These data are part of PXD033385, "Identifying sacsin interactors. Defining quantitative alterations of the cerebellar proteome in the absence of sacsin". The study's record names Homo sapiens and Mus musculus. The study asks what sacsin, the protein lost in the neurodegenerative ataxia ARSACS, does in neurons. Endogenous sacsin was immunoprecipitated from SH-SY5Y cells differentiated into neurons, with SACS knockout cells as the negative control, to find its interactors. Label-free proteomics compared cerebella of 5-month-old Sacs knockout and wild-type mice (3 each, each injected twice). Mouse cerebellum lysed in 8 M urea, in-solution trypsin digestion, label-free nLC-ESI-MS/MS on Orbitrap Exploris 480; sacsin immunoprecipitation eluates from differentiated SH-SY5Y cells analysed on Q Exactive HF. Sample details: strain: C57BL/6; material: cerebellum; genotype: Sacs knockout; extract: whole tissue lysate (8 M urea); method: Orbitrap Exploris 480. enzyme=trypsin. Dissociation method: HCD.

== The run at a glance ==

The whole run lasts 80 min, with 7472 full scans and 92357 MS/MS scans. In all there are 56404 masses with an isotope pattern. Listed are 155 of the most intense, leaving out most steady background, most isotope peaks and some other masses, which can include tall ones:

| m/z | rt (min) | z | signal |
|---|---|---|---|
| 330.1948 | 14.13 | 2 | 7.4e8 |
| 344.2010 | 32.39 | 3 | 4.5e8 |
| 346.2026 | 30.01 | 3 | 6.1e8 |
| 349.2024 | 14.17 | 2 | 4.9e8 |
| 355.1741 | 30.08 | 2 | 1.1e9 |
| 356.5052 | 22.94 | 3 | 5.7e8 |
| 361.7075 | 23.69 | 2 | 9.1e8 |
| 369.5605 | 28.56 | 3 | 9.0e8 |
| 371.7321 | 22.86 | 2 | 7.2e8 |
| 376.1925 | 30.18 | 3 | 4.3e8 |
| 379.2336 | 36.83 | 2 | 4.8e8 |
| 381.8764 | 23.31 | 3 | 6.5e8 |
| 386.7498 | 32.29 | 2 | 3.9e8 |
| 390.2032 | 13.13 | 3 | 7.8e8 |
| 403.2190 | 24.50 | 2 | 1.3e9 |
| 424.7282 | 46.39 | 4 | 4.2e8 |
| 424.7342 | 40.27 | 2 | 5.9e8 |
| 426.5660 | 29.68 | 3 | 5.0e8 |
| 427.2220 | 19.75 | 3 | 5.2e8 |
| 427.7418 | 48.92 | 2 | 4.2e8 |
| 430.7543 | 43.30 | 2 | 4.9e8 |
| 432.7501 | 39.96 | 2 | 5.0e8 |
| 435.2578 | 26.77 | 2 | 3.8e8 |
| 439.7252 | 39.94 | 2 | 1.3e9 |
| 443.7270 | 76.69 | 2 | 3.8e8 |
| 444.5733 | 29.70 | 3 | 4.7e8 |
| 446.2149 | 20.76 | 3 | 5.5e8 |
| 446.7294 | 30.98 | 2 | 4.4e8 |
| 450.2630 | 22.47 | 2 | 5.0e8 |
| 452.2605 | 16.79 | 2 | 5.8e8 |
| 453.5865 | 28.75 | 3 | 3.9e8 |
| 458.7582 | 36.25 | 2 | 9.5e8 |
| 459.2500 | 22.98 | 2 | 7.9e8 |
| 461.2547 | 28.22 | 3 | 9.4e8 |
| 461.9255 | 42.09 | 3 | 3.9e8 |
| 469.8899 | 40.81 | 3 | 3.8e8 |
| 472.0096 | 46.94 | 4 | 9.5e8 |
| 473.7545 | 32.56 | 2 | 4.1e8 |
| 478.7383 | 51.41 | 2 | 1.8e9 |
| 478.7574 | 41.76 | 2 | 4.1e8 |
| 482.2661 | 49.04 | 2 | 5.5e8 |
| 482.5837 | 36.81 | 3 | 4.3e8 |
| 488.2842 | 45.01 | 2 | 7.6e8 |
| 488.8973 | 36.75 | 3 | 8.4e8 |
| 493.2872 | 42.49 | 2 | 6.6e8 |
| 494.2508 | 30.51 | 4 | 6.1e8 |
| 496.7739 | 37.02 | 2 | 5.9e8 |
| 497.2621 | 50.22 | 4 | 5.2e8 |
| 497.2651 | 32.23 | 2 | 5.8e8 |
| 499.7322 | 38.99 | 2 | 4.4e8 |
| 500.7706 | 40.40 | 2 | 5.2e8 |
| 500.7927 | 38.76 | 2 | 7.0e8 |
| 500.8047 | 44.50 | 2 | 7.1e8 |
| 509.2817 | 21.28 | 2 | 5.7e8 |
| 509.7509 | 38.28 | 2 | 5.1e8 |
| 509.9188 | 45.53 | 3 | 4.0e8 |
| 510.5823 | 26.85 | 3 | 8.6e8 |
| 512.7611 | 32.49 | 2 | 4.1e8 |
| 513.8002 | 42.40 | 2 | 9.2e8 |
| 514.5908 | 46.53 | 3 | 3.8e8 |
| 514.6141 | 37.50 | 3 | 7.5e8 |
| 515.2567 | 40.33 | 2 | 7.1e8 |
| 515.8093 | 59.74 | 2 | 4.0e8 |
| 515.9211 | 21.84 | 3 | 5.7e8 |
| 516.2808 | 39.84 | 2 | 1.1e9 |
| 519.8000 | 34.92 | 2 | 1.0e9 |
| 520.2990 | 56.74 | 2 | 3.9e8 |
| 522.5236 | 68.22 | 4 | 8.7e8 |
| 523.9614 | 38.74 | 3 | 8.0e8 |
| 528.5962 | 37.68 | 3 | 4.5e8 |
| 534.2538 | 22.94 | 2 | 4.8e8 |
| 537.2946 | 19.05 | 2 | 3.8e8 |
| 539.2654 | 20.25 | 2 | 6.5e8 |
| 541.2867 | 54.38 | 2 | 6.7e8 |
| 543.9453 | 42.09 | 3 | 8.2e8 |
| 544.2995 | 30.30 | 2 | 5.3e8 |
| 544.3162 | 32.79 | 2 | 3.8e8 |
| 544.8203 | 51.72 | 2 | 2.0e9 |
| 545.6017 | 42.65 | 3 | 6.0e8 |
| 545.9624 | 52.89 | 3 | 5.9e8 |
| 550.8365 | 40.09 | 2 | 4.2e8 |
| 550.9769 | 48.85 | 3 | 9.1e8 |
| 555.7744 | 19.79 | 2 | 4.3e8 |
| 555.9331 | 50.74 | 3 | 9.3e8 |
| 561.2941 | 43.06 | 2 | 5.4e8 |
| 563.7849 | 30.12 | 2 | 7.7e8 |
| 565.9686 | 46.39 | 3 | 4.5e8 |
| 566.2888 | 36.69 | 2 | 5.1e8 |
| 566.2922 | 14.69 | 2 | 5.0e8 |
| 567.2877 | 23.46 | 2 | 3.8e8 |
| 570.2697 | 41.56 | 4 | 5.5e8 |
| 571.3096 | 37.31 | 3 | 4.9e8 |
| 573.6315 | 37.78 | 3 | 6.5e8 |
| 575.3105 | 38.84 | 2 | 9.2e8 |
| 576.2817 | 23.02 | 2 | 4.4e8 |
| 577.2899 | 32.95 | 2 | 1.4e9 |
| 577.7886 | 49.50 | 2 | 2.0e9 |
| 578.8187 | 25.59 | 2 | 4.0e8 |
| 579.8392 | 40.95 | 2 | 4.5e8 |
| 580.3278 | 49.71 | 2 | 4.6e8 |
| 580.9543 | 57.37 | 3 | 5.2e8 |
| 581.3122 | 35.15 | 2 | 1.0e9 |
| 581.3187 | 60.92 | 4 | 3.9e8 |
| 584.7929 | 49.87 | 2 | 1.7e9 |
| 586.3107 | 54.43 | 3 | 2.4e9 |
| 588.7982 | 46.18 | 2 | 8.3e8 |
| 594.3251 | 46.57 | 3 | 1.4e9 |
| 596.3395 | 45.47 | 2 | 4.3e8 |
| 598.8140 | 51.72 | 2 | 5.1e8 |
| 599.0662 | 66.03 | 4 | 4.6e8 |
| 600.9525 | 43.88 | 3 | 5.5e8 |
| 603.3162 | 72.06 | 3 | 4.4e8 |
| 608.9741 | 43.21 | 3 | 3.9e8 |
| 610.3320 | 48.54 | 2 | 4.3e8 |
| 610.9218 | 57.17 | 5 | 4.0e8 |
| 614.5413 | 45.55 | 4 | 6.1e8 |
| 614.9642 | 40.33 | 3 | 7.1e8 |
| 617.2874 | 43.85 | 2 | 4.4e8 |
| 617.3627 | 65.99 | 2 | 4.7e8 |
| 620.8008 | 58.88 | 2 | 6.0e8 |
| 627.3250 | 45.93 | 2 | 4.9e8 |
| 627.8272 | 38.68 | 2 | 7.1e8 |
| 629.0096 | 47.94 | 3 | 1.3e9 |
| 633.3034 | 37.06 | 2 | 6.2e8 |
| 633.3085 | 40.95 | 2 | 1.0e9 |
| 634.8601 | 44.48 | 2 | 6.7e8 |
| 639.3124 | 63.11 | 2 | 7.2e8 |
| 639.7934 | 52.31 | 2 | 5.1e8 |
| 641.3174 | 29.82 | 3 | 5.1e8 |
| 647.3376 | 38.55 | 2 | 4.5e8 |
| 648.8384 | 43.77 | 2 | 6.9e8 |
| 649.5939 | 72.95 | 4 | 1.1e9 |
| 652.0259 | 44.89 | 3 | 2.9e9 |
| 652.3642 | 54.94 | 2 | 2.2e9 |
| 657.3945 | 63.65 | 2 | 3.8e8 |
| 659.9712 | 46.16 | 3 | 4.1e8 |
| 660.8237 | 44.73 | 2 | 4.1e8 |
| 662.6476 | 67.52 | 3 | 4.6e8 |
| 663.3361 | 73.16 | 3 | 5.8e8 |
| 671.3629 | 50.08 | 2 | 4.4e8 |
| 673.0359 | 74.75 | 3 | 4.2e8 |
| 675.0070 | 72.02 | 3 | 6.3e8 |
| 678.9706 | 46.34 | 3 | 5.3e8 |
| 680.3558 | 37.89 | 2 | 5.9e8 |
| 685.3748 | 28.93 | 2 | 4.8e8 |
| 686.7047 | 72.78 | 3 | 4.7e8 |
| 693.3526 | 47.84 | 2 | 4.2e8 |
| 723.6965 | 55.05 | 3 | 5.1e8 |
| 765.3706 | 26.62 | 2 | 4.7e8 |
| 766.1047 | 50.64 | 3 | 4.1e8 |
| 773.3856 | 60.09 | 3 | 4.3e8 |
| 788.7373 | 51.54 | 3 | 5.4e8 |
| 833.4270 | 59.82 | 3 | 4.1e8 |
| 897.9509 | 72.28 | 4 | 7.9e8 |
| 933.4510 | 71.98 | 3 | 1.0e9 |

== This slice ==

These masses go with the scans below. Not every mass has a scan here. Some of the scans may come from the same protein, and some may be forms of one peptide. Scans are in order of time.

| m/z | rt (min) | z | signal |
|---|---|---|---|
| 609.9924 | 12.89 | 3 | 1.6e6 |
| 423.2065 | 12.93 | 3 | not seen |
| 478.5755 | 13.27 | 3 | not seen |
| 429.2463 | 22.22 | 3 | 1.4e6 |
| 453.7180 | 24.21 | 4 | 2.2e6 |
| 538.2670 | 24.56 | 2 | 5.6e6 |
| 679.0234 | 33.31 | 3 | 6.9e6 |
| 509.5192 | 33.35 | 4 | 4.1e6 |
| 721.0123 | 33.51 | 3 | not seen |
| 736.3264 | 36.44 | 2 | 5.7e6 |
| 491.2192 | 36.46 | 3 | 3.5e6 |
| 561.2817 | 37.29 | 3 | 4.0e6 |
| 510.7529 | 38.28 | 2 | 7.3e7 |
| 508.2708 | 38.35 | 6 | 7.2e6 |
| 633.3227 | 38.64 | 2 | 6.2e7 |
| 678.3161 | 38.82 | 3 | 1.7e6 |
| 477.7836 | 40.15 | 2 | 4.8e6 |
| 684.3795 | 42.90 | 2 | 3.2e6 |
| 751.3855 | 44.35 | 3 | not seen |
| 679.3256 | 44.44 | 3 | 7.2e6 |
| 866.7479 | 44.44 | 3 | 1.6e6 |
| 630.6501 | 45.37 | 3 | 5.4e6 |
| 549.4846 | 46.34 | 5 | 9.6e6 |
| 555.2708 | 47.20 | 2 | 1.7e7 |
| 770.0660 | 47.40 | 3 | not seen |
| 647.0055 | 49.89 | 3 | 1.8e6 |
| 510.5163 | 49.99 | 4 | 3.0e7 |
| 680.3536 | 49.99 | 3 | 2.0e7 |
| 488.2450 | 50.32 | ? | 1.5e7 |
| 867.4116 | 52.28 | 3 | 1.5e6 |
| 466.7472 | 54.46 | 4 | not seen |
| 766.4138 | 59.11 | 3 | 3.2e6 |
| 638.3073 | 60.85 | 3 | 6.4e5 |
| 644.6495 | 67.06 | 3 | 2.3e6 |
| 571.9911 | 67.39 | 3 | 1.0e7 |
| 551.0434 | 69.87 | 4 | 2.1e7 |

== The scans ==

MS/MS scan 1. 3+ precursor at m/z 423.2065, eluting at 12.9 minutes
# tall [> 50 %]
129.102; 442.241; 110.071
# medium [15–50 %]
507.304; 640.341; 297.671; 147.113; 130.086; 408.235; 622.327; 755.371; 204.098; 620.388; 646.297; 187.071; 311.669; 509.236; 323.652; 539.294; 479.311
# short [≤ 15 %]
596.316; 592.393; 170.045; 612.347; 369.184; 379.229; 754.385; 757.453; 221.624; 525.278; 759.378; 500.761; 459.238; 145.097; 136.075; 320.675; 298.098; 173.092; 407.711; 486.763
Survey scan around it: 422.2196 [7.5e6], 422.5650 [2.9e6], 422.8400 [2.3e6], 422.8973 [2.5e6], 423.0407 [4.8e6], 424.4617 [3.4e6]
Annotated peaks: no assignments
Candidate sequences: no peptide assigned

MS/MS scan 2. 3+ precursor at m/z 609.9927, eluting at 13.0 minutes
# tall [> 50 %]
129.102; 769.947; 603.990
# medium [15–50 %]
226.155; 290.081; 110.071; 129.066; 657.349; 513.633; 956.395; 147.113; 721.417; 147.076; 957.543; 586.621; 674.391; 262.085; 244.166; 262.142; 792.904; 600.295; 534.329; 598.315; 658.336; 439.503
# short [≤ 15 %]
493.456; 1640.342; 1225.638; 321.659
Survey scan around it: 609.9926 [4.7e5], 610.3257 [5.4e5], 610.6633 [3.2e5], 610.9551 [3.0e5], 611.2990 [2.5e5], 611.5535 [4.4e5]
Annotated peaks:
y_1 147.11
y_2 244.17
y_6 674.39
y_9 957.54
y_13++ 721.42
y_14++ 769.95
y_14+++ 513.63
b_2 290.08
b_14++ 792.90
y_1-H2O 129.10
y_2-H2O 226.16
y_6-NH3 657.35
a_2 262.09
p-H2O+++ 603.99
Candidate sequences:
1. EC[Carbamidomethyl]PKVEKPSVQSSKPK: high
Protein: Microtubule-associated protein 6 (Map6, Q7TSJ2)

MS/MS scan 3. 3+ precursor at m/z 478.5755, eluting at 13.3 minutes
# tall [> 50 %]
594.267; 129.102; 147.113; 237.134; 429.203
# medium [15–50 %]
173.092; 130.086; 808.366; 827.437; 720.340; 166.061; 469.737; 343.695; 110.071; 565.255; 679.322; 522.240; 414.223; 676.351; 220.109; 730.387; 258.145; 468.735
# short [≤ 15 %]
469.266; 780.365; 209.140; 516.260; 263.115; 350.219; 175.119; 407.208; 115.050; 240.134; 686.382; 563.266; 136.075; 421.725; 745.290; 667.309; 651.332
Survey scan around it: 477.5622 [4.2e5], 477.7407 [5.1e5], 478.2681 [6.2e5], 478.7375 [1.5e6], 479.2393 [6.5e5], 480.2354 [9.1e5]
Annotated peaks: no assignments
Candidate sequences: no peptide assigned

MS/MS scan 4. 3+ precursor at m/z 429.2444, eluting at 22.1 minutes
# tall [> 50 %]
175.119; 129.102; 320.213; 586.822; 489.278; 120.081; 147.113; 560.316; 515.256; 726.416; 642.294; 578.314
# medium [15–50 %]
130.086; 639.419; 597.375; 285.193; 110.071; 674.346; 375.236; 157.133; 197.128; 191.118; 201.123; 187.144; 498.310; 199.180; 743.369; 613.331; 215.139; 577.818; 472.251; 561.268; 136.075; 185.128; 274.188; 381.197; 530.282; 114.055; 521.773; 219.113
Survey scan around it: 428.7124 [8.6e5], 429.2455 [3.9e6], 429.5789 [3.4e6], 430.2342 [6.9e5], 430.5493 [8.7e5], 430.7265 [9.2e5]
Annotated peaks:
y_1 175.12
y_2 274.19
y_3 375.24
y_4 489.28
y_5 560.32
y_9++ 530.28
y_10++ 586.82
b_4 498.31
b_5 597.38
b_6 726.42
y_4-NH3 472.25
y_9-NH3++ 521.77
y_10-H2O++ 577.82
y_10-NH3++ 578.31
a_2 199.18
Candidate sequences:
1. ILRDVEANTVR: very high
Protein: Rap guanine nucleotide exchange factor 4 (Rapgef4, Q9EQZ6)

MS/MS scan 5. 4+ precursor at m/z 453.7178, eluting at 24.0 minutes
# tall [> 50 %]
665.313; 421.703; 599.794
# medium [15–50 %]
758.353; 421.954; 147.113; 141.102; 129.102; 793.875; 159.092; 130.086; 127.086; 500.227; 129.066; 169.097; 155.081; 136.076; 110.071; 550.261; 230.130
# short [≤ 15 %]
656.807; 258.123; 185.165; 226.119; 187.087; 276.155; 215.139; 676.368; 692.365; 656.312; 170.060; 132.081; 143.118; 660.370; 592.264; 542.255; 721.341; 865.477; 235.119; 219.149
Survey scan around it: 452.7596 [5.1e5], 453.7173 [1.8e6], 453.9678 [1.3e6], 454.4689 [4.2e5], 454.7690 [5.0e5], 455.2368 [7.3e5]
Annotated peaks:
y_1 147.11
y_2 276.16
y_4 542.26
y_9++ 550.26
y_10++ 599.79
y_11++ 665.31
y_12++ 758.35
y_13++ 793.88
y_14++++ 421.70
b_2 129.07
b_3 226.12
y_1-H2O 129.10
y_1-NH3 130.09
y_11-H2O++ 656.31
y_11-NH3++ 656.81
internal-GP-CO 127.09
internal-PA-CO 141.10
internal-GP 155.08
internal-PA 169.10
internal-AW-CO 230.13
internal-AW 258.12
immonium H 110.07
immonium W 159.09
y_14++++ M+1 421.95
Candidate sequences:
1. AGPAWMVTRNEGHEEK: very high
Protein: Microtubule-associated protein 6 (Map6, Q7TSJ2)

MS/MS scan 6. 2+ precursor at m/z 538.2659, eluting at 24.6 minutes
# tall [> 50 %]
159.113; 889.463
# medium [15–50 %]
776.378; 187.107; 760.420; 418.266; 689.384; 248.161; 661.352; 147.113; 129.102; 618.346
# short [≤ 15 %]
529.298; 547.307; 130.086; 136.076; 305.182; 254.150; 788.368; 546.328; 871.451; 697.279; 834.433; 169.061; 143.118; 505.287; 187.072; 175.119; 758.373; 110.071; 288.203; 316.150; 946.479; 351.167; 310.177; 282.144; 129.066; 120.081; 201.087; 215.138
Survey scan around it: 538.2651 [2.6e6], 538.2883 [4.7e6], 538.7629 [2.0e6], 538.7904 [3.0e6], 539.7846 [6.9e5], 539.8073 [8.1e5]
Annotated peaks:
y_1 147.11
y_2 248.16
y_4 418.27
y_5 546.33
y_6 661.35
y_7 776.38
y_8 889.46
y_9 946.48
b_2 187.07
y_1-H2O 129.10
y_1-NH3 130.09
y_5-NH3 529.30
y_7-H2O 758.37
y_8-H2O 871.45
b_2-H2O 169.06
b_3-H2O 282.14
b_7-H2O 697.28
internal-LT 215.14
Candidate sequences:
1. EGLDDQGLTK: very high
Protein: Polypyrimidine tract-binding protein 2 (Ptbp2, Q91Z31)
Likely also present: SVEAAAELSAK, charge 2, m/z 538.29; its peaks: b_2 187.11, y_3 305.18, b_3 316.15, y_5 547.31, y_6 618.35, y_7 689.38, y_8 760.42

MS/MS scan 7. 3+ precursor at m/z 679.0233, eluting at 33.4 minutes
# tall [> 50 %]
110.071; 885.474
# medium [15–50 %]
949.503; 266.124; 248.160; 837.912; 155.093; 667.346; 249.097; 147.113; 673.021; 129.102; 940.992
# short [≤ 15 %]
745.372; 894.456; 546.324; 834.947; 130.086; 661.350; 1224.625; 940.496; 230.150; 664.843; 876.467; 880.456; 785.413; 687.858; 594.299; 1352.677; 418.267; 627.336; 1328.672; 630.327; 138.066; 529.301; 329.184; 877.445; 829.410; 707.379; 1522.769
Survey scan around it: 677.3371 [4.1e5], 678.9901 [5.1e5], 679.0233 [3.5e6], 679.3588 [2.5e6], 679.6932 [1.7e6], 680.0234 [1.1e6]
Compared with scan 6, this peptide measures about 959.53 Da heavier. Recurring here: scan 6's y_1, y_2, y_4, y_5 and y_6.
Annotated peaks:
y_1 147.11
y_2 248.16
y_4 418.27
y_5 546.32
y_6 661.35
y_12 1328.67
y_12++ 664.84
y_14++ 785.41
y_15++ 834.95
y_16++ 885.47
y_17++ 949.50
b_2 266.12
b_5 594.30
b_6 707.38
b_12++ 687.86
b_13++ 745.37
b_15++ 837.91
b_16++ 894.46
y_1-H2O 129.10
y_1-NH3 130.09
y_2-H2O 230.15
y_5-NH3 529.30
y_16-H2O++ 876.47
y_17-H2O++ 940.50
y_17-NH3++ 940.99
b_2-NH3 249.10
p-H2O+++ 673.02
internal-QTV 329.18
immonium H 110.07
Candidate sequences:
1. HQTVQLPREGLDDQGLTK: very high
Protein: Polypyrimidine tract-binding protein 2 (Ptbp2, Q91Z31)

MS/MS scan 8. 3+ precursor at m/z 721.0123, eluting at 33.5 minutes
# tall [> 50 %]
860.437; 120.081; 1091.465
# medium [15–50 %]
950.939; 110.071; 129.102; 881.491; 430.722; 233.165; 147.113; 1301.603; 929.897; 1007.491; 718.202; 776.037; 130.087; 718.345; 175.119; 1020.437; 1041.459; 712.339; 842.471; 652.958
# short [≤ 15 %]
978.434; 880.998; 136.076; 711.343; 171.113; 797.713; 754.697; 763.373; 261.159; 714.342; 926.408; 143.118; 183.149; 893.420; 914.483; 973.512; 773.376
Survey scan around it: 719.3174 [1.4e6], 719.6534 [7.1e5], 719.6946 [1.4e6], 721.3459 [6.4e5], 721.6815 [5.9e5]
Annotated peaks:
y_1 147.11
y_6 763.37
y_7 860.44
y_7++ 430.72
y_8 973.51
y_15++ 893.42
y_16++ 950.94
y_17++ 1007.49
b_2 261.16
b_8 1020.44
b_9 1091.47
b_11 1301.60
y_1-H2O 129.10
y_1-NH3 130.09
a_2 233.17
immonium F 120.08
Candidate sequences:
1. FLDDEREDAPLPTEEEKK: very high
Protein: Rap guanine nucleotide exchange factor 4 (Rapgef4, Q9EQZ6)

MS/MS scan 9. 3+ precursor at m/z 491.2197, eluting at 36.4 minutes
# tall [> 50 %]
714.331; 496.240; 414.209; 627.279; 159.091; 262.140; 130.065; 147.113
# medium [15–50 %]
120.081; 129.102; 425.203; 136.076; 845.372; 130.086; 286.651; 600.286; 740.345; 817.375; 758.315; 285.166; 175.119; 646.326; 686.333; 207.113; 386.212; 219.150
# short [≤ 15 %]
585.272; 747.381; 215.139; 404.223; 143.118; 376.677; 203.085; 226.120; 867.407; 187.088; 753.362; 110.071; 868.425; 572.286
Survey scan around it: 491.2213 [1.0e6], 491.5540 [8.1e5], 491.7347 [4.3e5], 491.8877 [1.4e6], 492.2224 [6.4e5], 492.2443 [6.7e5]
Annotated peaks:
y_1 147.11
y_2 262.14
y_3 425.20
y_4 496.24
y_5 627.28
y_6 758.32
b_2 285.17
b_3 414.21
b_4 600.29
b_5 714.33
b_6 845.37
y_1-H2O 129.10
y_1-NH3 130.09
a_3 386.21
a_5 686.33
a_6 817.38
internal-MA 203.09
immonium Y 136.08
immonium W 159.09
Candidate sequences:
1. RQEWNMMAYDK: very high
Protein: Actin-binding protein WASF3 (Wasf3, Q8VHI6)

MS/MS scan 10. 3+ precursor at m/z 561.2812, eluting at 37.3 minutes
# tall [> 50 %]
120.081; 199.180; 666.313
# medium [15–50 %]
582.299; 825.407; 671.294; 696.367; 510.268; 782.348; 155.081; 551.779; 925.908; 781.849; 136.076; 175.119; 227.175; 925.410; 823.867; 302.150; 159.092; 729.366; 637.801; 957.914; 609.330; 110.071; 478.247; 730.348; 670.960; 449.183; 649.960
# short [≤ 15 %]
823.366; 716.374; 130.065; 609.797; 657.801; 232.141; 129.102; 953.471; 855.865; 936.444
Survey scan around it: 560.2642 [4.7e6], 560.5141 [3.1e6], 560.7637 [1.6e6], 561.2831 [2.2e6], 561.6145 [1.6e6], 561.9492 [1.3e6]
Annotated peaks:
y_1 175.12
y_4 510.27
y_5 609.33
y_6 696.37
y_7 825.41
y_8 953.47
b_5 582.30
b_6 729.37
y_8-NH3 936.44
immonium F 120.08
Candidate sequences:
1. ERAPQFQESVTSFR: very high
Protein: Regulation of nuclear pre-mRNA domain-containing protein 2 (Rprd2, Q6NXI6)

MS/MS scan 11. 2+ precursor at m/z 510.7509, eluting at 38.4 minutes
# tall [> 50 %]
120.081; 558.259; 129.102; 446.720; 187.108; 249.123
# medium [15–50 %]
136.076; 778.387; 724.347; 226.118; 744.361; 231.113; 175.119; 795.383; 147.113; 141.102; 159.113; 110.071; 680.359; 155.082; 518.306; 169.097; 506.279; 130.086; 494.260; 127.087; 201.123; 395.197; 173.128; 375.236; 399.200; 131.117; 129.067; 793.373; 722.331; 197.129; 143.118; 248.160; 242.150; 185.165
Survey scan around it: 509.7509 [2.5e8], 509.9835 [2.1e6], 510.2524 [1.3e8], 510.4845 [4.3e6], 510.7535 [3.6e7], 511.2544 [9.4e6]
Annotated peaks:
y_1 175.12
y_3 375.24
y_4 506.28
y_5 724.35
y_6 795.38
y_7++ 446.72
b_2 129.07
b_3 226.12
Candidate sequences:
1. AGPAW[Dioxidation]MVTR: high
Protein: Microtubule-associated protein 6 (Map6, Q7TSJ2)

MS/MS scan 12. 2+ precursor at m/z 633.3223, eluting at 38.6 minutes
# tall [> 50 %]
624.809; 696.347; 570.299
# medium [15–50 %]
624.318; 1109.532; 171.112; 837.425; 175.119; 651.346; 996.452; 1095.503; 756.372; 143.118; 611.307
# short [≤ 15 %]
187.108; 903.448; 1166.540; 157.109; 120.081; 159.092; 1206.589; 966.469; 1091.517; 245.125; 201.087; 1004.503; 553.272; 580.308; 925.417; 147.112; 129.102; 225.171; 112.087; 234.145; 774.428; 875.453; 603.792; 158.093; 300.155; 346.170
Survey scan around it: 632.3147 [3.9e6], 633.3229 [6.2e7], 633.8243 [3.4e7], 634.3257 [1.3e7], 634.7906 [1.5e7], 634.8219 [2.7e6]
Annotated peaks:
y_1 175.12
y_5 696.35
y_8 925.42
y_9 996.45
y_10 1109.53
b_6 570.30
b_7 756.37
b_8 903.45
b_9 1004.50
b_10 1091.52
y_1-H2O 157.11
y_1-NH3 158.09
y_2-NH3 245.13
y_3-NH3 346.17
b_6-NH3 553.27
a_8 875.45
p-H2O++ 624.32
p-NH3++ 624.81
immonium R-NH3 112.09
immonium F 120.08
immonium W 159.09
Candidate sequences:
1. RLAGGDWFTSR: very high
Protein: Serine/threonine-protein phosphatase 2A 65 kDa regulatory subunit A alpha isoform (Ppp2r1a, Q76MZ3)

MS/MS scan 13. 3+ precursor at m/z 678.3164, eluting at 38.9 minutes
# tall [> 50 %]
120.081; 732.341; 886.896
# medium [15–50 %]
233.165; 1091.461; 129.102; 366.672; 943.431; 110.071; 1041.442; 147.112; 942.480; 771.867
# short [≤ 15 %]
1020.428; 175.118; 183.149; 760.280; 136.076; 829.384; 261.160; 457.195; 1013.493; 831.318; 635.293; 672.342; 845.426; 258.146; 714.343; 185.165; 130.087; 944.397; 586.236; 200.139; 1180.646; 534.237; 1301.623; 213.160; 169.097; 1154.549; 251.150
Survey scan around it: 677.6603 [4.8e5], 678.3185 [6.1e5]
Against scan 8, this peptide measures about 128.09 Da lighter. The peaks in common include scan 8's b_2, b_8, b_9, b_11 and y_1. Shifted by that mass, divided by the ion's charge: that scan's y_6 to 635.29 (y_5 here), y_7 to 732.34 (y_6 here), y_7++ to 366.67 (y_6++ here), y_8 to 845.43 (y_7 here), y_15++ to 829.38 (y_14++ here).
Annotated peaks:
y_1 147.11
y_4 534.24
y_5 635.29
y_6 732.34
y_6++ 366.67
y_7 845.43
y_8 942.48
y_13++ 771.87
y_14++ 829.38
y_15++ 886.90
y_16++ 943.43
b_2 261.16
b_8 1020.43
b_9 1091.46
b_11 1301.62
y_1-H2O 129.10
y_1-NH3 130.09
y_2-H2O 258.15
y_6-H2O 714.34
a_2 233.17
internal-AP 169.10
internal-PTEE 457.20
internal-PTEEE 586.24
immonium F 120.08
Candidate sequences:
1. FLDDEREDAPLPTEEEK: very high
Protein: Rap guanine nucleotide exchange factor 4 (Rapgef4, Q9EQZ6)

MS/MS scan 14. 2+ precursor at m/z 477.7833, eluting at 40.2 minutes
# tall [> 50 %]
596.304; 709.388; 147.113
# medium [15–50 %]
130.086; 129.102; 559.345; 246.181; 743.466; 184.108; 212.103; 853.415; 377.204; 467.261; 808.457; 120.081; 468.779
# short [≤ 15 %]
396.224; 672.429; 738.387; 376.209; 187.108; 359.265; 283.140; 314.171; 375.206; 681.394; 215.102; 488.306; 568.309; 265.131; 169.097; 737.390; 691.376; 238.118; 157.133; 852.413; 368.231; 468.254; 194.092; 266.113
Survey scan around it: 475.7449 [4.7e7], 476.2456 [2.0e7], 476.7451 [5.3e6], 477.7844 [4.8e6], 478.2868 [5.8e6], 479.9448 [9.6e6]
Annotated peaks:
y_1 147.11
y_2 246.18
y_3 359.27
y_4 488.31
y_5 559.35
y_6 672.43
y_7 743.47
b_2 212.10
b_3 283.14
b_4 396.22
b_5 467.26
b_6 596.30
b_7 709.39
b_8 808.46
y_1-H2O 129.10
y_1-NH3 130.09
b_2-H2O 194.09
b_3-H2O 265.13
b_3-NH3 266.11
b_7-H2O 691.38
a_2 184.11
a_4 368.23
a_6 568.31
a_7 681.39
p-H2O++ 468.78
internal-LAE 314.17
Candidate sequences:
1. QT[Dehydrated]ALAELVK: high
Protein: Albumin (Alb, P07724)

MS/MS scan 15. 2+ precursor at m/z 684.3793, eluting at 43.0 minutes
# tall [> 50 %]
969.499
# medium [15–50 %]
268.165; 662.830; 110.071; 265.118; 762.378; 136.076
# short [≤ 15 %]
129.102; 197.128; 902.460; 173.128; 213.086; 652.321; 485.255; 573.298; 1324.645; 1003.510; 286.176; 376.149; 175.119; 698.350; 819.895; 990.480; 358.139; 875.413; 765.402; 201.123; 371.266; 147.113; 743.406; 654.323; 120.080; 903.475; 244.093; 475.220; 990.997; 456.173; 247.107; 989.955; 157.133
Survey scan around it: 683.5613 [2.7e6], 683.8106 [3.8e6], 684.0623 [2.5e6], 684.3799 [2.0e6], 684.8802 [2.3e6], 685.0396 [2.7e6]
Annotated peaks:
y_1 175.12
y_5 573.30
y_7 743.41
y_9 969.50
y_9++ 485.26
b_3 286.18
b_2-H2O 197.13
b_3-H2O 268.17
Candidate sequences:
1. LTAIPEGIPAETR: high
Protein: Leucine-rich repeat and immunoglobulin-like domain-containing nogo receptor-interacting protein 3 (Lingo3, Q6GQU6)

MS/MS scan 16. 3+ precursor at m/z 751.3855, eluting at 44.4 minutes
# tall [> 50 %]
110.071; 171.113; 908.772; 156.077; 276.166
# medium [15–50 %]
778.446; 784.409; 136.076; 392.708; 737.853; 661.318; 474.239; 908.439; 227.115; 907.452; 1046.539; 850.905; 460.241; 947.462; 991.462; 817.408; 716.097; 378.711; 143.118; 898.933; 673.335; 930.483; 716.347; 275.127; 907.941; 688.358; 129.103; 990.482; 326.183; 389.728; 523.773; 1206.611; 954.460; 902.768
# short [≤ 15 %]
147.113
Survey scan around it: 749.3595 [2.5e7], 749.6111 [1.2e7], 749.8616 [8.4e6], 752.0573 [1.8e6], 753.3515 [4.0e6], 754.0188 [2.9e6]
Annotated peaks:
y_1 156.08
y_2 227.12
y_3 326.18
y_7 778.45
y_7++ 389.73
y_11 1206.61
b_6 784.41
b_6++ 392.71
b_7 947.46
b_7++ 474.24
b_8 1046.54
b_8++ 523.77
b_11++ 673.34
b_12++ 737.85
b_14++ 850.91
b_15++ 907.45
b_15-NH3++ 898.93
internal-VA-CO 143.12
internal-VA 171.11
immonium H 110.07
immonium Y 136.08
Candidate sequences:
1. YVDRIHYVGQNEPELLVAH: very high
Protein: Heme oxygenase 2 (Hmox2, O70252)

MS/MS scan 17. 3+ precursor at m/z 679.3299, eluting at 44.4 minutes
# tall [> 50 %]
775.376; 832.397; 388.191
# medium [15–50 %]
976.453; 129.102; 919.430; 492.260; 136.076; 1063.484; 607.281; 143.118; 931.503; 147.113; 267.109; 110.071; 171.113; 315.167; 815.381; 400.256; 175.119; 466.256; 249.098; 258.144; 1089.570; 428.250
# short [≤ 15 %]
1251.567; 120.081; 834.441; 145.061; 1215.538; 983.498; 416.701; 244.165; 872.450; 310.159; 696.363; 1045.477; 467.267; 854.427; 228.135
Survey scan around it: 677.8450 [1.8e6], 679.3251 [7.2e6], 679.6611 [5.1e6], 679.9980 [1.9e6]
Annotated peaks:
y_1 175.12
y_4 492.26
y_5 607.28
y_7 775.38
y_7++ 388.19
y_8 832.40
y_8++ 416.70
y_9 919.43
y_10 976.45
y_11 1063.48
y_13 1251.57
b_2 145.06
b_3 258.14
b_4 315.17
b_5 428.25
b_11 872.45
y_11-H2O 1045.48
b_9-H2O 696.36
a_5 400.26
internal-GL-CO 143.12
internal-GL 171.11
internal-GLG 228.14
Candidate sequences:
1. SGLGLGAASASTSGSGPADSVMR: very high
Protein: Microtubule-associated protein 6 (Map6, Q7TSJ2)

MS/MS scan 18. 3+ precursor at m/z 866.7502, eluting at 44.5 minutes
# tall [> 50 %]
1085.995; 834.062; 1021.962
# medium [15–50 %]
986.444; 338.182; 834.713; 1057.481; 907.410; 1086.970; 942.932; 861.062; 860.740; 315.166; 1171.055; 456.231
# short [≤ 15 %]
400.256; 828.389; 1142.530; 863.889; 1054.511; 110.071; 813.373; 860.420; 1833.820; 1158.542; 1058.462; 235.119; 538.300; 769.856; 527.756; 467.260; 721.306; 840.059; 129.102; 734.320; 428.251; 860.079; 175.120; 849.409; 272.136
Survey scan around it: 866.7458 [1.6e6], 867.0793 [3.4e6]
Against scan 17, this peptide measures about 562.26 Da heavier. Shared peaks include that scan's b_4, b_5 and y_1. Shifted by that mass: that scan's y_4 to 1054.51 (y_8 here).
Annotated peaks:
y_1 175.12
y_2 338.18
y_8 1054.51
y_8++ 527.76
y_14++ 769.86
y_15++ 813.37
y_16++ 863.89
y_17++ 907.41
y_18++ 942.93
y_19++ 986.44
y_20++ 1021.96
y_21++ 1057.48
y_22++ 1086.00
y_23++ 1142.53
y_24++ 1171.06
b_4 315.17
b_5 428.25
b_6-H2O 467.26
b_7-H2O 538.30
a_5 400.26
p-H2O+++ 860.74
p-NH3+++ 861.06
Candidate sequences:
1. SGLGLGAASASTSGSGPADSVMRQDYR: high
Protein: Microtubule-associated protein 6 (Map6, Q7TSJ2)

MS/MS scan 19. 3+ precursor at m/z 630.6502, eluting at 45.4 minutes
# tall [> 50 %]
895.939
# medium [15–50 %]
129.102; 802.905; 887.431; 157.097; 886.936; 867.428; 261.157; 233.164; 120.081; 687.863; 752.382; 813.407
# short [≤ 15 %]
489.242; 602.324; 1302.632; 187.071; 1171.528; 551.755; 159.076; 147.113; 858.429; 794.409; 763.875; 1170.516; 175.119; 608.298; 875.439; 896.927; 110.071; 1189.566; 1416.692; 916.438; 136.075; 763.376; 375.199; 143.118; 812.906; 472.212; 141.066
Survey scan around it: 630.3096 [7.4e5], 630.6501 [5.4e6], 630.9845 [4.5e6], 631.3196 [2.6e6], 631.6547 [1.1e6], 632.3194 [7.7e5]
Annotated peaks:
y_1 147.11
y_2 261.16
y_3 375.20
y_4 489.24
y_5 602.32
y_7 875.44
y_11++ 687.86
y_12++ 752.38
y_13++ 802.91
y_14++ 867.43
y_15++ 895.94
b_2 157.10
y_4-NH3 472.21
y_15-H2O++ 886.94
y_15-NH3++ 887.43
a_2 129.10
internal-GE-CO 159.08
internal-GE 187.07
Candidate sequences:
1. VGETETRLEC[Carbamidomethyl]LLNNNK: very high
Protein: DDB1- and CUL4-associated factor 7 (Dcaf7, P61963)

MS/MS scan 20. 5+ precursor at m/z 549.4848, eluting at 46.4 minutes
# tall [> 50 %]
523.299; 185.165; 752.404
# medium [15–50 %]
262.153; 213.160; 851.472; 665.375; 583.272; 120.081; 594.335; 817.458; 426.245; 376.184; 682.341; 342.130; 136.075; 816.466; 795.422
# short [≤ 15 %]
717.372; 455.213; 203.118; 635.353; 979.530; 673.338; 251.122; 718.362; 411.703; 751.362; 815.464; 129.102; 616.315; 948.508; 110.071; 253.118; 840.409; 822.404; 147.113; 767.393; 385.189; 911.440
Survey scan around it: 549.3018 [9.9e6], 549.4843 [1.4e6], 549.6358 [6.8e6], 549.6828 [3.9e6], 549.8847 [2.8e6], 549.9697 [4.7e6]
Compared with scan 16, this peptide measures about 491.25 Da heavier. The peaks in common include scan 16's b_11++. Shifted by that mass, divided by the ion's charge: scan 16's y_2 to 718.36 (y_6 here), y_7++ to 635.35 (y_11++ here).
Annotated peaks:
y_6 718.36
y_11++ 635.35
b_10++ 616.32
b_11++ 673.34
b_6-NH3 767.39
immonium H 110.07
immonium Y 136.08
Candidate sequences:
1. YVDRIHYVGQNEPELLVAHAYTR: low
Protein: Heme oxygenase 2 (Hmox2, O70252), if the peptide is right
Likely also present: VLPDELQVSAAPPGPR, charge 3, m/z 549.30; its peaks: b_2 213.16, y_4 426.25, y_5 523.30, y_6 594.34, y_7 665.38, y_8 752.40, b_7 795.42, y_9 851.47, y_10 979.53

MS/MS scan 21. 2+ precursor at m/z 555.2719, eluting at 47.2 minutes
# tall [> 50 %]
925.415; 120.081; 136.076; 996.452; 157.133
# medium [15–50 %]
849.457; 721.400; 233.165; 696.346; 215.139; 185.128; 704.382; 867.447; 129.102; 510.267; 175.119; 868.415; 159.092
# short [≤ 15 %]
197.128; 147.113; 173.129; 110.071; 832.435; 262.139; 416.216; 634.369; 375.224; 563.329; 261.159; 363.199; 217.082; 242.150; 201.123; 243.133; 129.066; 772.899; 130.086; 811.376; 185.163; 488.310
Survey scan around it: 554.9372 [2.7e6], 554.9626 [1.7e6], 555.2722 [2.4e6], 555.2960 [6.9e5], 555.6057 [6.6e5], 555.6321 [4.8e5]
Relative to scan 12, this peptide measures about 156.10 Da lighter. Recurring here: that scan's y_1, y_5, y_8 and y_9.
Annotated peaks:
y_1 175.12
y_3 363.20
y_4 510.27
y_5 696.35
y_6 811.38
y_8 925.42
y_9 996.45
b_2 185.13
b_3 242.15
a_2 157.13
internal-AG 129.07
immonium F 120.08
immonium W 159.09
Candidate sequences:
1. LAGGDWFTSR: very high
Protein: Serine/threonine-protein phosphatase 2A 65 kDa regulatory subunit A alpha isoform (Ppp2r1a, Q76MZ3)

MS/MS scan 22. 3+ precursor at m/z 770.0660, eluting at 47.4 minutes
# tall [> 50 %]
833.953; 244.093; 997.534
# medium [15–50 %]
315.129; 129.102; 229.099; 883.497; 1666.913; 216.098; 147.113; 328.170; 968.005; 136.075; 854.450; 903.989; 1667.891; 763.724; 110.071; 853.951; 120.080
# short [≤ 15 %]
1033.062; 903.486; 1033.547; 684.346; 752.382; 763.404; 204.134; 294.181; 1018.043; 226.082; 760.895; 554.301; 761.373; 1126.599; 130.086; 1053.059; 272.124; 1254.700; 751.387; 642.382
Annotated peaks:
y_1 147.11
y_6 642.38
y_11 1126.60
y_12 1254.70
y_16 1666.91
y_16++ 833.95
y_19++ 997.53
y_20++ 1033.06
b_2 244.09
b_3 315.13
y_1-H2O 129.10
y_1-NH3 130.09
b_2-H2O 226.08
a_2 216.10
internal-PM 229.10
internal-PMV 328.17
Candidate sequences:
1. NEAPMVPESVKN[Deamidated]QGLAGPELVK: moderate
2. NEAPMVPESVKNQ[Deamidated]GLAGPELVK: very low
These differ only in where the modification sits.
Protein: Microtubule-associated protein 6 (Map6, Q7TSJ2)

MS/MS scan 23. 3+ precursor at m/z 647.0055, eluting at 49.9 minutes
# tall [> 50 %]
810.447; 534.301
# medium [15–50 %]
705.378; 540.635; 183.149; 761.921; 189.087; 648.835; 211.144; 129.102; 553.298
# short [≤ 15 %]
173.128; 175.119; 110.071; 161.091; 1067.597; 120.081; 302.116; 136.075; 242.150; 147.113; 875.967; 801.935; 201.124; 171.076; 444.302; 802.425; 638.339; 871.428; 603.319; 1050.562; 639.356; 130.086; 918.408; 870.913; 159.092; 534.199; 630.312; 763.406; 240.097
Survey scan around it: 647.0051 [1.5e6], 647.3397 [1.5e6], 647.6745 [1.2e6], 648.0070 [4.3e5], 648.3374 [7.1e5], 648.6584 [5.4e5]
Annotated peaks:
y_1 175.12
y_3 444.30
y_9 1067.60
y_9++ 534.30
y_11++ 648.84
y_12++ 705.38
y_13++ 761.92
y_14++ 810.45
y_14+++ 540.64
y_15++ 875.97
b_2 189.09
y_5-NH3 639.36
y_9-NH3 1050.56
y_14-NH3++ 801.94
b_2-H2O 171.08
b_3-H2O 302.12
a_2 161.09
internal-PL-CO 183.15
internal-PL 211.14
internal-PLLND 553.30
Candidate sequences:
1. TSMPLLNDPQSVPDRLR: very high
Protein: Diacylglycerol kinase iota (Dgki, D3YWQ0)

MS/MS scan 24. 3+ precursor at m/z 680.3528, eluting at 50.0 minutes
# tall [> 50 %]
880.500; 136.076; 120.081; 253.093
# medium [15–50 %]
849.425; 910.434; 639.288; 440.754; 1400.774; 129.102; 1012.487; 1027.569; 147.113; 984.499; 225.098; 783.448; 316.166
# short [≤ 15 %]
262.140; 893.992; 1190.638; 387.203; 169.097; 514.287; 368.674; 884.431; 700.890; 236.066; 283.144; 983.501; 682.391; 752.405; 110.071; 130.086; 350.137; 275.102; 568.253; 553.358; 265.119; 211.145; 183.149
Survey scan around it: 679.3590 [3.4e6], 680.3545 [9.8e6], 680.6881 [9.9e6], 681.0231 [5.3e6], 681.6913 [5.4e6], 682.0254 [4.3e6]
Annotated peaks:
y_1 147.11
y_4 553.36
y_6 783.45
y_7 880.50
y_7++ 440.75
y_8 1027.57
y_8++ 514.29
y_9 1190.64
y_11 1400.77
y_11++ 700.89
y_15++ 893.99
b_2 253.09
b_5 568.25
b_6 639.29
b_7++ 368.67
b_8 849.43
b_9 1012.49
y_1-H2O 129.10
y_1-NH3 130.09
a_2 225.10
a_9 984.50
internal-PA 169.10
internal-PL-CO 183.15
internal-PL 211.15
internal-PAF 316.17
internal-PAFA 387.20
immonium H 110.07
immonium F 120.08
immonium Y 136.08
Candidate sequences:
1. DHPAFAPLYFPTELHRK: very high
Protein: Heme oxygenase 2 (Hmox2, O70252)

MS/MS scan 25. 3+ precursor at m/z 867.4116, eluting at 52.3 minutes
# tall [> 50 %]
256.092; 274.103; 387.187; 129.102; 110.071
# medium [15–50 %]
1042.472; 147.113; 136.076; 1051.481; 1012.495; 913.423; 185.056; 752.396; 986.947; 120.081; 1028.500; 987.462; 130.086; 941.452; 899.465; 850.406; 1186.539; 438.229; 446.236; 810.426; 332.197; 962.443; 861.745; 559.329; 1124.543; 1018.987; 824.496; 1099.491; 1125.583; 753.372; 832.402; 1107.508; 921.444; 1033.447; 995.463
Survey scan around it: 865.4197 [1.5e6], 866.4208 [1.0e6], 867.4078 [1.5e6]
Annotated peaks:
y_1 147.11
y_3 332.20
y_4 446.24
y_5 559.33
y_7 810.43
y_8 941.45
y_9 1012.50
y_10 1125.58
y_17++ 913.42
y_18++ 986.95
y_20++ 1107.51
b_3 274.10
b_4 387.19
y_1-H2O 129.10
y_1-NH3 130.09
y_9-NH3 995.46
y_19-NH3++ 1042.47
b_2-H2O 185.06
b_3-H2O 256.09
p-NH3+++ 861.75
immonium H 110.07
Candidate sequences:
1. DSALIQM[Oxidation]ADGNQSQLAMNHLNGQK: very high
Protein: Polypyrimidine tract-binding protein 2 (Ptbp2, Q91Z31)

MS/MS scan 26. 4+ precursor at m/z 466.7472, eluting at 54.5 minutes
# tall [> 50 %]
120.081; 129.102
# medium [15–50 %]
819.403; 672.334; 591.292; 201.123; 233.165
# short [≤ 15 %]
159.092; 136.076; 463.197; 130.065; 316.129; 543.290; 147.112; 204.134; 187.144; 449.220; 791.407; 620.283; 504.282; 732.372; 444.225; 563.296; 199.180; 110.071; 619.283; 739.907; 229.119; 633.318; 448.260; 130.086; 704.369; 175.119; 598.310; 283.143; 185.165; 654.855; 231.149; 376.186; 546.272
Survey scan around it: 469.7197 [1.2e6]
Annotated peaks: no assignments
Candidate sequences: unidentified

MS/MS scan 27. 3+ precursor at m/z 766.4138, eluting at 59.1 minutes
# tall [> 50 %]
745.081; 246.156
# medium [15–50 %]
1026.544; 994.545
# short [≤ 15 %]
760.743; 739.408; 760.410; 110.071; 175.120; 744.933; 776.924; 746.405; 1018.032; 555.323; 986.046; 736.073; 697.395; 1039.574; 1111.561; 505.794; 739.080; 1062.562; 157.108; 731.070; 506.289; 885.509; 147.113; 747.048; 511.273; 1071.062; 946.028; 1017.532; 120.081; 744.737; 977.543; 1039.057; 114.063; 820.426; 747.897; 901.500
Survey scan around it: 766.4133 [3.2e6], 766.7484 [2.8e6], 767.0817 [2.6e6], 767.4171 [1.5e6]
Annotated peaks:
y_1 175.12
y_2 246.16
y_9 885.51
y_15++ 776.92
y_20++ 1071.06
b_7 901.50
b_15++ 820.43
b_19++ 1026.54
y_1-H2O 157.11
y_7-H2O 697.40
y_20-NH3++ 1062.56
b_8-NH3++ 511.27
b_19-H2O++ 1017.53
b_19-NH3++ 1018.03
p-CH4SO+++ 745.08
p-H2O+++ 760.41
p-NH3+++ 760.74
immonium H 110.07
immonium F 120.08
Candidate sequences:
1. RLFNVDRHVGM[Oxidation]AVAGLLADAR: high
Protein: Proteasome subunit alpha type-3 (Psma3, O70435)

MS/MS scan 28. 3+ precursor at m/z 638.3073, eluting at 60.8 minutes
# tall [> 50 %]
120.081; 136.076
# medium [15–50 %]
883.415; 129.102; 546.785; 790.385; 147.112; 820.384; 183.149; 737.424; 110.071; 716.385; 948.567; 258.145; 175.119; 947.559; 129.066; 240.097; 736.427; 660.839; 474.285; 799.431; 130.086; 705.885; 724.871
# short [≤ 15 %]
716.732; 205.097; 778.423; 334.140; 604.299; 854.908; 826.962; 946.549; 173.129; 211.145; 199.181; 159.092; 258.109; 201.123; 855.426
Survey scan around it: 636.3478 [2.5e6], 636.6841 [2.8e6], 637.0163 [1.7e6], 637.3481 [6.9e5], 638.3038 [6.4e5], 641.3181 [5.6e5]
Annotated peaks:
y_1 175.12
y_9++ 546.79
y_10++ 604.30
y_11++ 660.84
y_12++ 724.87
y_13++ 790.39
y_14++ 854.91
y_15++ 883.42
b_2 205.10
b_3 334.14
immonium F 120.08
Candidate sequences:
1. FGEMQLDFRTPPGFDR: very high
Protein: Dolichyl-diphosphooligosaccharide--protein glycosyltransferase subunit STT3B (Stt3b, Q3TDQ1)

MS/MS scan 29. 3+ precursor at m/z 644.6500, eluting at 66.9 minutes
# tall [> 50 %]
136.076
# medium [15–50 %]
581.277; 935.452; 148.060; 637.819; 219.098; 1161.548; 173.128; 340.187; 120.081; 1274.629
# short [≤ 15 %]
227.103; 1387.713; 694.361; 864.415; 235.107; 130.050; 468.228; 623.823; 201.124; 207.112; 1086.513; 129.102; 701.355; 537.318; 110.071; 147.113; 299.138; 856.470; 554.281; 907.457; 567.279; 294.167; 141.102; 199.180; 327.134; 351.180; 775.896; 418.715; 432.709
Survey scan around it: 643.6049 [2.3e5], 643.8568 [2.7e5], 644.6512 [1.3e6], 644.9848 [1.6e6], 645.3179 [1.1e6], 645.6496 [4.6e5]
Annotated peaks:
y_1 148.06
y_2 219.10
b_2 294.17
b_4 554.28
b_5 701.36
b_5++ 351.18
b_6 864.42
b_6++ 432.71
b_7 935.45
b_7++ 468.23
b_9 1161.55
b_9++ 581.28
b_10 1274.63
b_10++ 637.82
b_11 1387.71
b_11++ 694.36
b_12++ 775.90
y_1-H2O 130.05
a_7 907.46
internal-YA-CO 207.11
internal-PE 227.10
internal-YA 235.11
internal-YY-CO 299.14
internal-YY 327.13
internal-PEL 340.19
immonium H 110.07
immonium F 120.08
immonium Y 136.08
Candidate sequences:
1. RHPYFYAPELLYYAE: very high
Protein: Albumin (Alb, P07724)

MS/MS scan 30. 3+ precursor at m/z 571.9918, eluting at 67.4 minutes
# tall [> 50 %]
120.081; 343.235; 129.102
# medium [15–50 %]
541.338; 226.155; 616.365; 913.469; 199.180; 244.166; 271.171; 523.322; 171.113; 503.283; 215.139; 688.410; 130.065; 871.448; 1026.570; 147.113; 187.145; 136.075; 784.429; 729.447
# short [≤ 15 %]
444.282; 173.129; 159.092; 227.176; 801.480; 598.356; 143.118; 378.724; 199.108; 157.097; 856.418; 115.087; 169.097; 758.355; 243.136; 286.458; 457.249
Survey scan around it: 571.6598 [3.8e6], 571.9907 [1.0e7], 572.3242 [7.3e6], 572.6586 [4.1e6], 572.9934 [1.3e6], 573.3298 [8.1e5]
Annotated peaks:
y_3 343.24
y_4 444.28
y_6 688.41
y_7 801.48
b_2 171.11
b_5 541.34
b_5++ 271.17
b_6 598.36
b_7 784.43
b_8 913.47
b_8++ 457.25
b_9 1026.57
b_5-H2O 523.32
a_2 143.12
internal-PT 199.11
internal-LE-CO 215.14
internal-PK 226.16
internal-LE 243.14
immonium F 120.08
immonium W 159.09
Candidate sequences:
1. IGKLEGWELFPTPKV: very high
Protein: NADH dehydrogenase [ubiquinone] 1 alpha subcomplex subunit 11 (Ndufa11, Q9D8B4)

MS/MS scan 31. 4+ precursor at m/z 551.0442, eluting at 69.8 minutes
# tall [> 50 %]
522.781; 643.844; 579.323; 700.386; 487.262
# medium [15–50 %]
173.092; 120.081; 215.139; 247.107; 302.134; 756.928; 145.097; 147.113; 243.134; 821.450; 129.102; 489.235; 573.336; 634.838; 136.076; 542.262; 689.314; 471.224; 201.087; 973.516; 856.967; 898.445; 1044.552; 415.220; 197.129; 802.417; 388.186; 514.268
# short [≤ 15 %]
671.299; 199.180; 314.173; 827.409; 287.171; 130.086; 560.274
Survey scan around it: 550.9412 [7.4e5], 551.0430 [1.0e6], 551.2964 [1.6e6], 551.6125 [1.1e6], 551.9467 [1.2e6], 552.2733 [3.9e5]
Annotated peaks: no assignments
Candidate sequences: no reliable match

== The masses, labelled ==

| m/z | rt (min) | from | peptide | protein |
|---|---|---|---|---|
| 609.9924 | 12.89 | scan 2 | EC[Carbamidomethyl]PKVEKPSVQSSKPK | Map6 |
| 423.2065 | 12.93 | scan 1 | no label | - |
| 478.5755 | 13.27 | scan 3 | no label | - |
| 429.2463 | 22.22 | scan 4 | ILRDVEANTVR | Rapgef4 |
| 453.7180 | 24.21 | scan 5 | AGPAWMVTRNEGHEEK | Map6 |
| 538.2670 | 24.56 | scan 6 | EGLDDQGLTK | Ptbp2 |
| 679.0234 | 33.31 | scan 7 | HQTVQLPREGLDDQGLTK | Ptbp2 |
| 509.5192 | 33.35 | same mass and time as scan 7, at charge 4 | HQTVQLPREGLDDQGLTK | Ptbp2 |
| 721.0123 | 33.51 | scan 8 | FLDDEREDAPLPTEEEKK | Rapgef4 |
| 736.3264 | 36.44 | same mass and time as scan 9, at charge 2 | RQEWNMMAYDK | Wasf3 |
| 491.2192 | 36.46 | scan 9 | RQEWNMMAYDK | Wasf3 |
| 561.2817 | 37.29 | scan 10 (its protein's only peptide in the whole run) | ERAPQFQESVTSFR | Rprd2 (rests on one peptide) |
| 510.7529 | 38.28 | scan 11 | AGPAW[Dioxidation]MVTR | Map6 |
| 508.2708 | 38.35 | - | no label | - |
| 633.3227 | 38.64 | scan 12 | RLAGGDWFTSR | Ppp2r1a |
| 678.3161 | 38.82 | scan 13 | FLDDEREDAPLPTEEEK | Rapgef4 |
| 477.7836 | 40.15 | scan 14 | QT[Dehydrated]ALAELVK | Alb |
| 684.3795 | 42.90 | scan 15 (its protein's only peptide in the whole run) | LTAIPEGIPAETR | Lingo3 (rests on one peptide) |
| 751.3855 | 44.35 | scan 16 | YVDRIHYVGQNEPELLVAH | Hmox2 |
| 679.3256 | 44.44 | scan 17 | SGLGLGAASASTSGSGPADSVMR | Map6 |
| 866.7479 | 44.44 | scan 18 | SGLGLGAASASTSGSGPADSVMRQDYR | Map6 |
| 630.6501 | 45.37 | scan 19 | VGETETRLEC[Carbamidomethyl]LLNNNK | Dcaf7 |
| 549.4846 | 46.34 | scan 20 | YVDRIHYVGQNEPELLVAHAYTR (uncertain) | Hmox2, if the peptide is right |
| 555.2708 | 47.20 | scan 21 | LAGGDWFTSR | Ppp2r1a |
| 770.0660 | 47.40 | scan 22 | NEAPMVPESVKN[Deamidated]QGLAGPELVK (site uncertain) | Map6 |
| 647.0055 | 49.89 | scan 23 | TSMPLLNDPQSVPDRLR | Dgki |
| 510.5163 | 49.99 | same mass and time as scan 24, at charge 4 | DHPAFAPLYFPTELHRK | Hmox2 |
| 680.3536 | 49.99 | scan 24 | DHPAFAPLYFPTELHRK | Hmox2 |
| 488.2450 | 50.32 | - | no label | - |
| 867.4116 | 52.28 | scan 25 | DSALIQM[Oxidation]ADGNQSQLAMNHLNGQK | Ptbp2 |
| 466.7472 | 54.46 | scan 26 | no label | - |
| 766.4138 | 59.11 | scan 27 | RLFNVDRHVGM[Oxidation]AVAGLLADAR | Psma3 |
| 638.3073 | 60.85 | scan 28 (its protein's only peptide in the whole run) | FGEMQLDFRTPPGFDR | Stt3b (rests on one peptide) |
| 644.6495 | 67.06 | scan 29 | RHPYFYAPELLYYAE | Alb |
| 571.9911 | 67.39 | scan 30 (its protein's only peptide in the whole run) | IGKLEGWELFPTPKV | Ndufa11 (rests on one peptide) |
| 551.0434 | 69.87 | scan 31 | no label | - |

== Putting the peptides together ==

- Scans 2, 5, 11, 17, 18 and 22: 6 peptides of Microtubule-associated protein 6 (Map6, Q7TSJ2). These scans cover residues 98-124, 239-254, 499-514 and 751-772 of its 906 residues.
- Scans 4, 8 and 13: 3 peptides of Rap guanine nucleotide exchange factor 4 (Rapgef4, Q9EQZ6). These scans cover residues 289-306 and 456-466 of its 1011 residues.
- Scans 6, 7 and 25: 3 peptides of Polypyrimidine tract-binding protein 2 (Ptbp2, Q91Z31). These scans cover residues 376-399 and 412-429 of its 531 residues.
- Scans 12 and 21: 2 peptides of Serine/threonine-protein phosphatase 2A 65 kDa regulatory subunit A alpha isoform (Ppp2r1a, Q76MZ3). These scans cover residues 134-144 of its 589 residues.
- Scans 14 and 29: 2 peptides of Albumin (Alb, P07724). These scans cover residues 169-183 and 550-558 of its 608 residues.
- Scans 16 and 24: 2 peptides of Heme oxygenase 2 (Hmox2, O70252). These scans cover residues 89-105 and 133-151 of its 315 residues. Scan 20 may belong here too.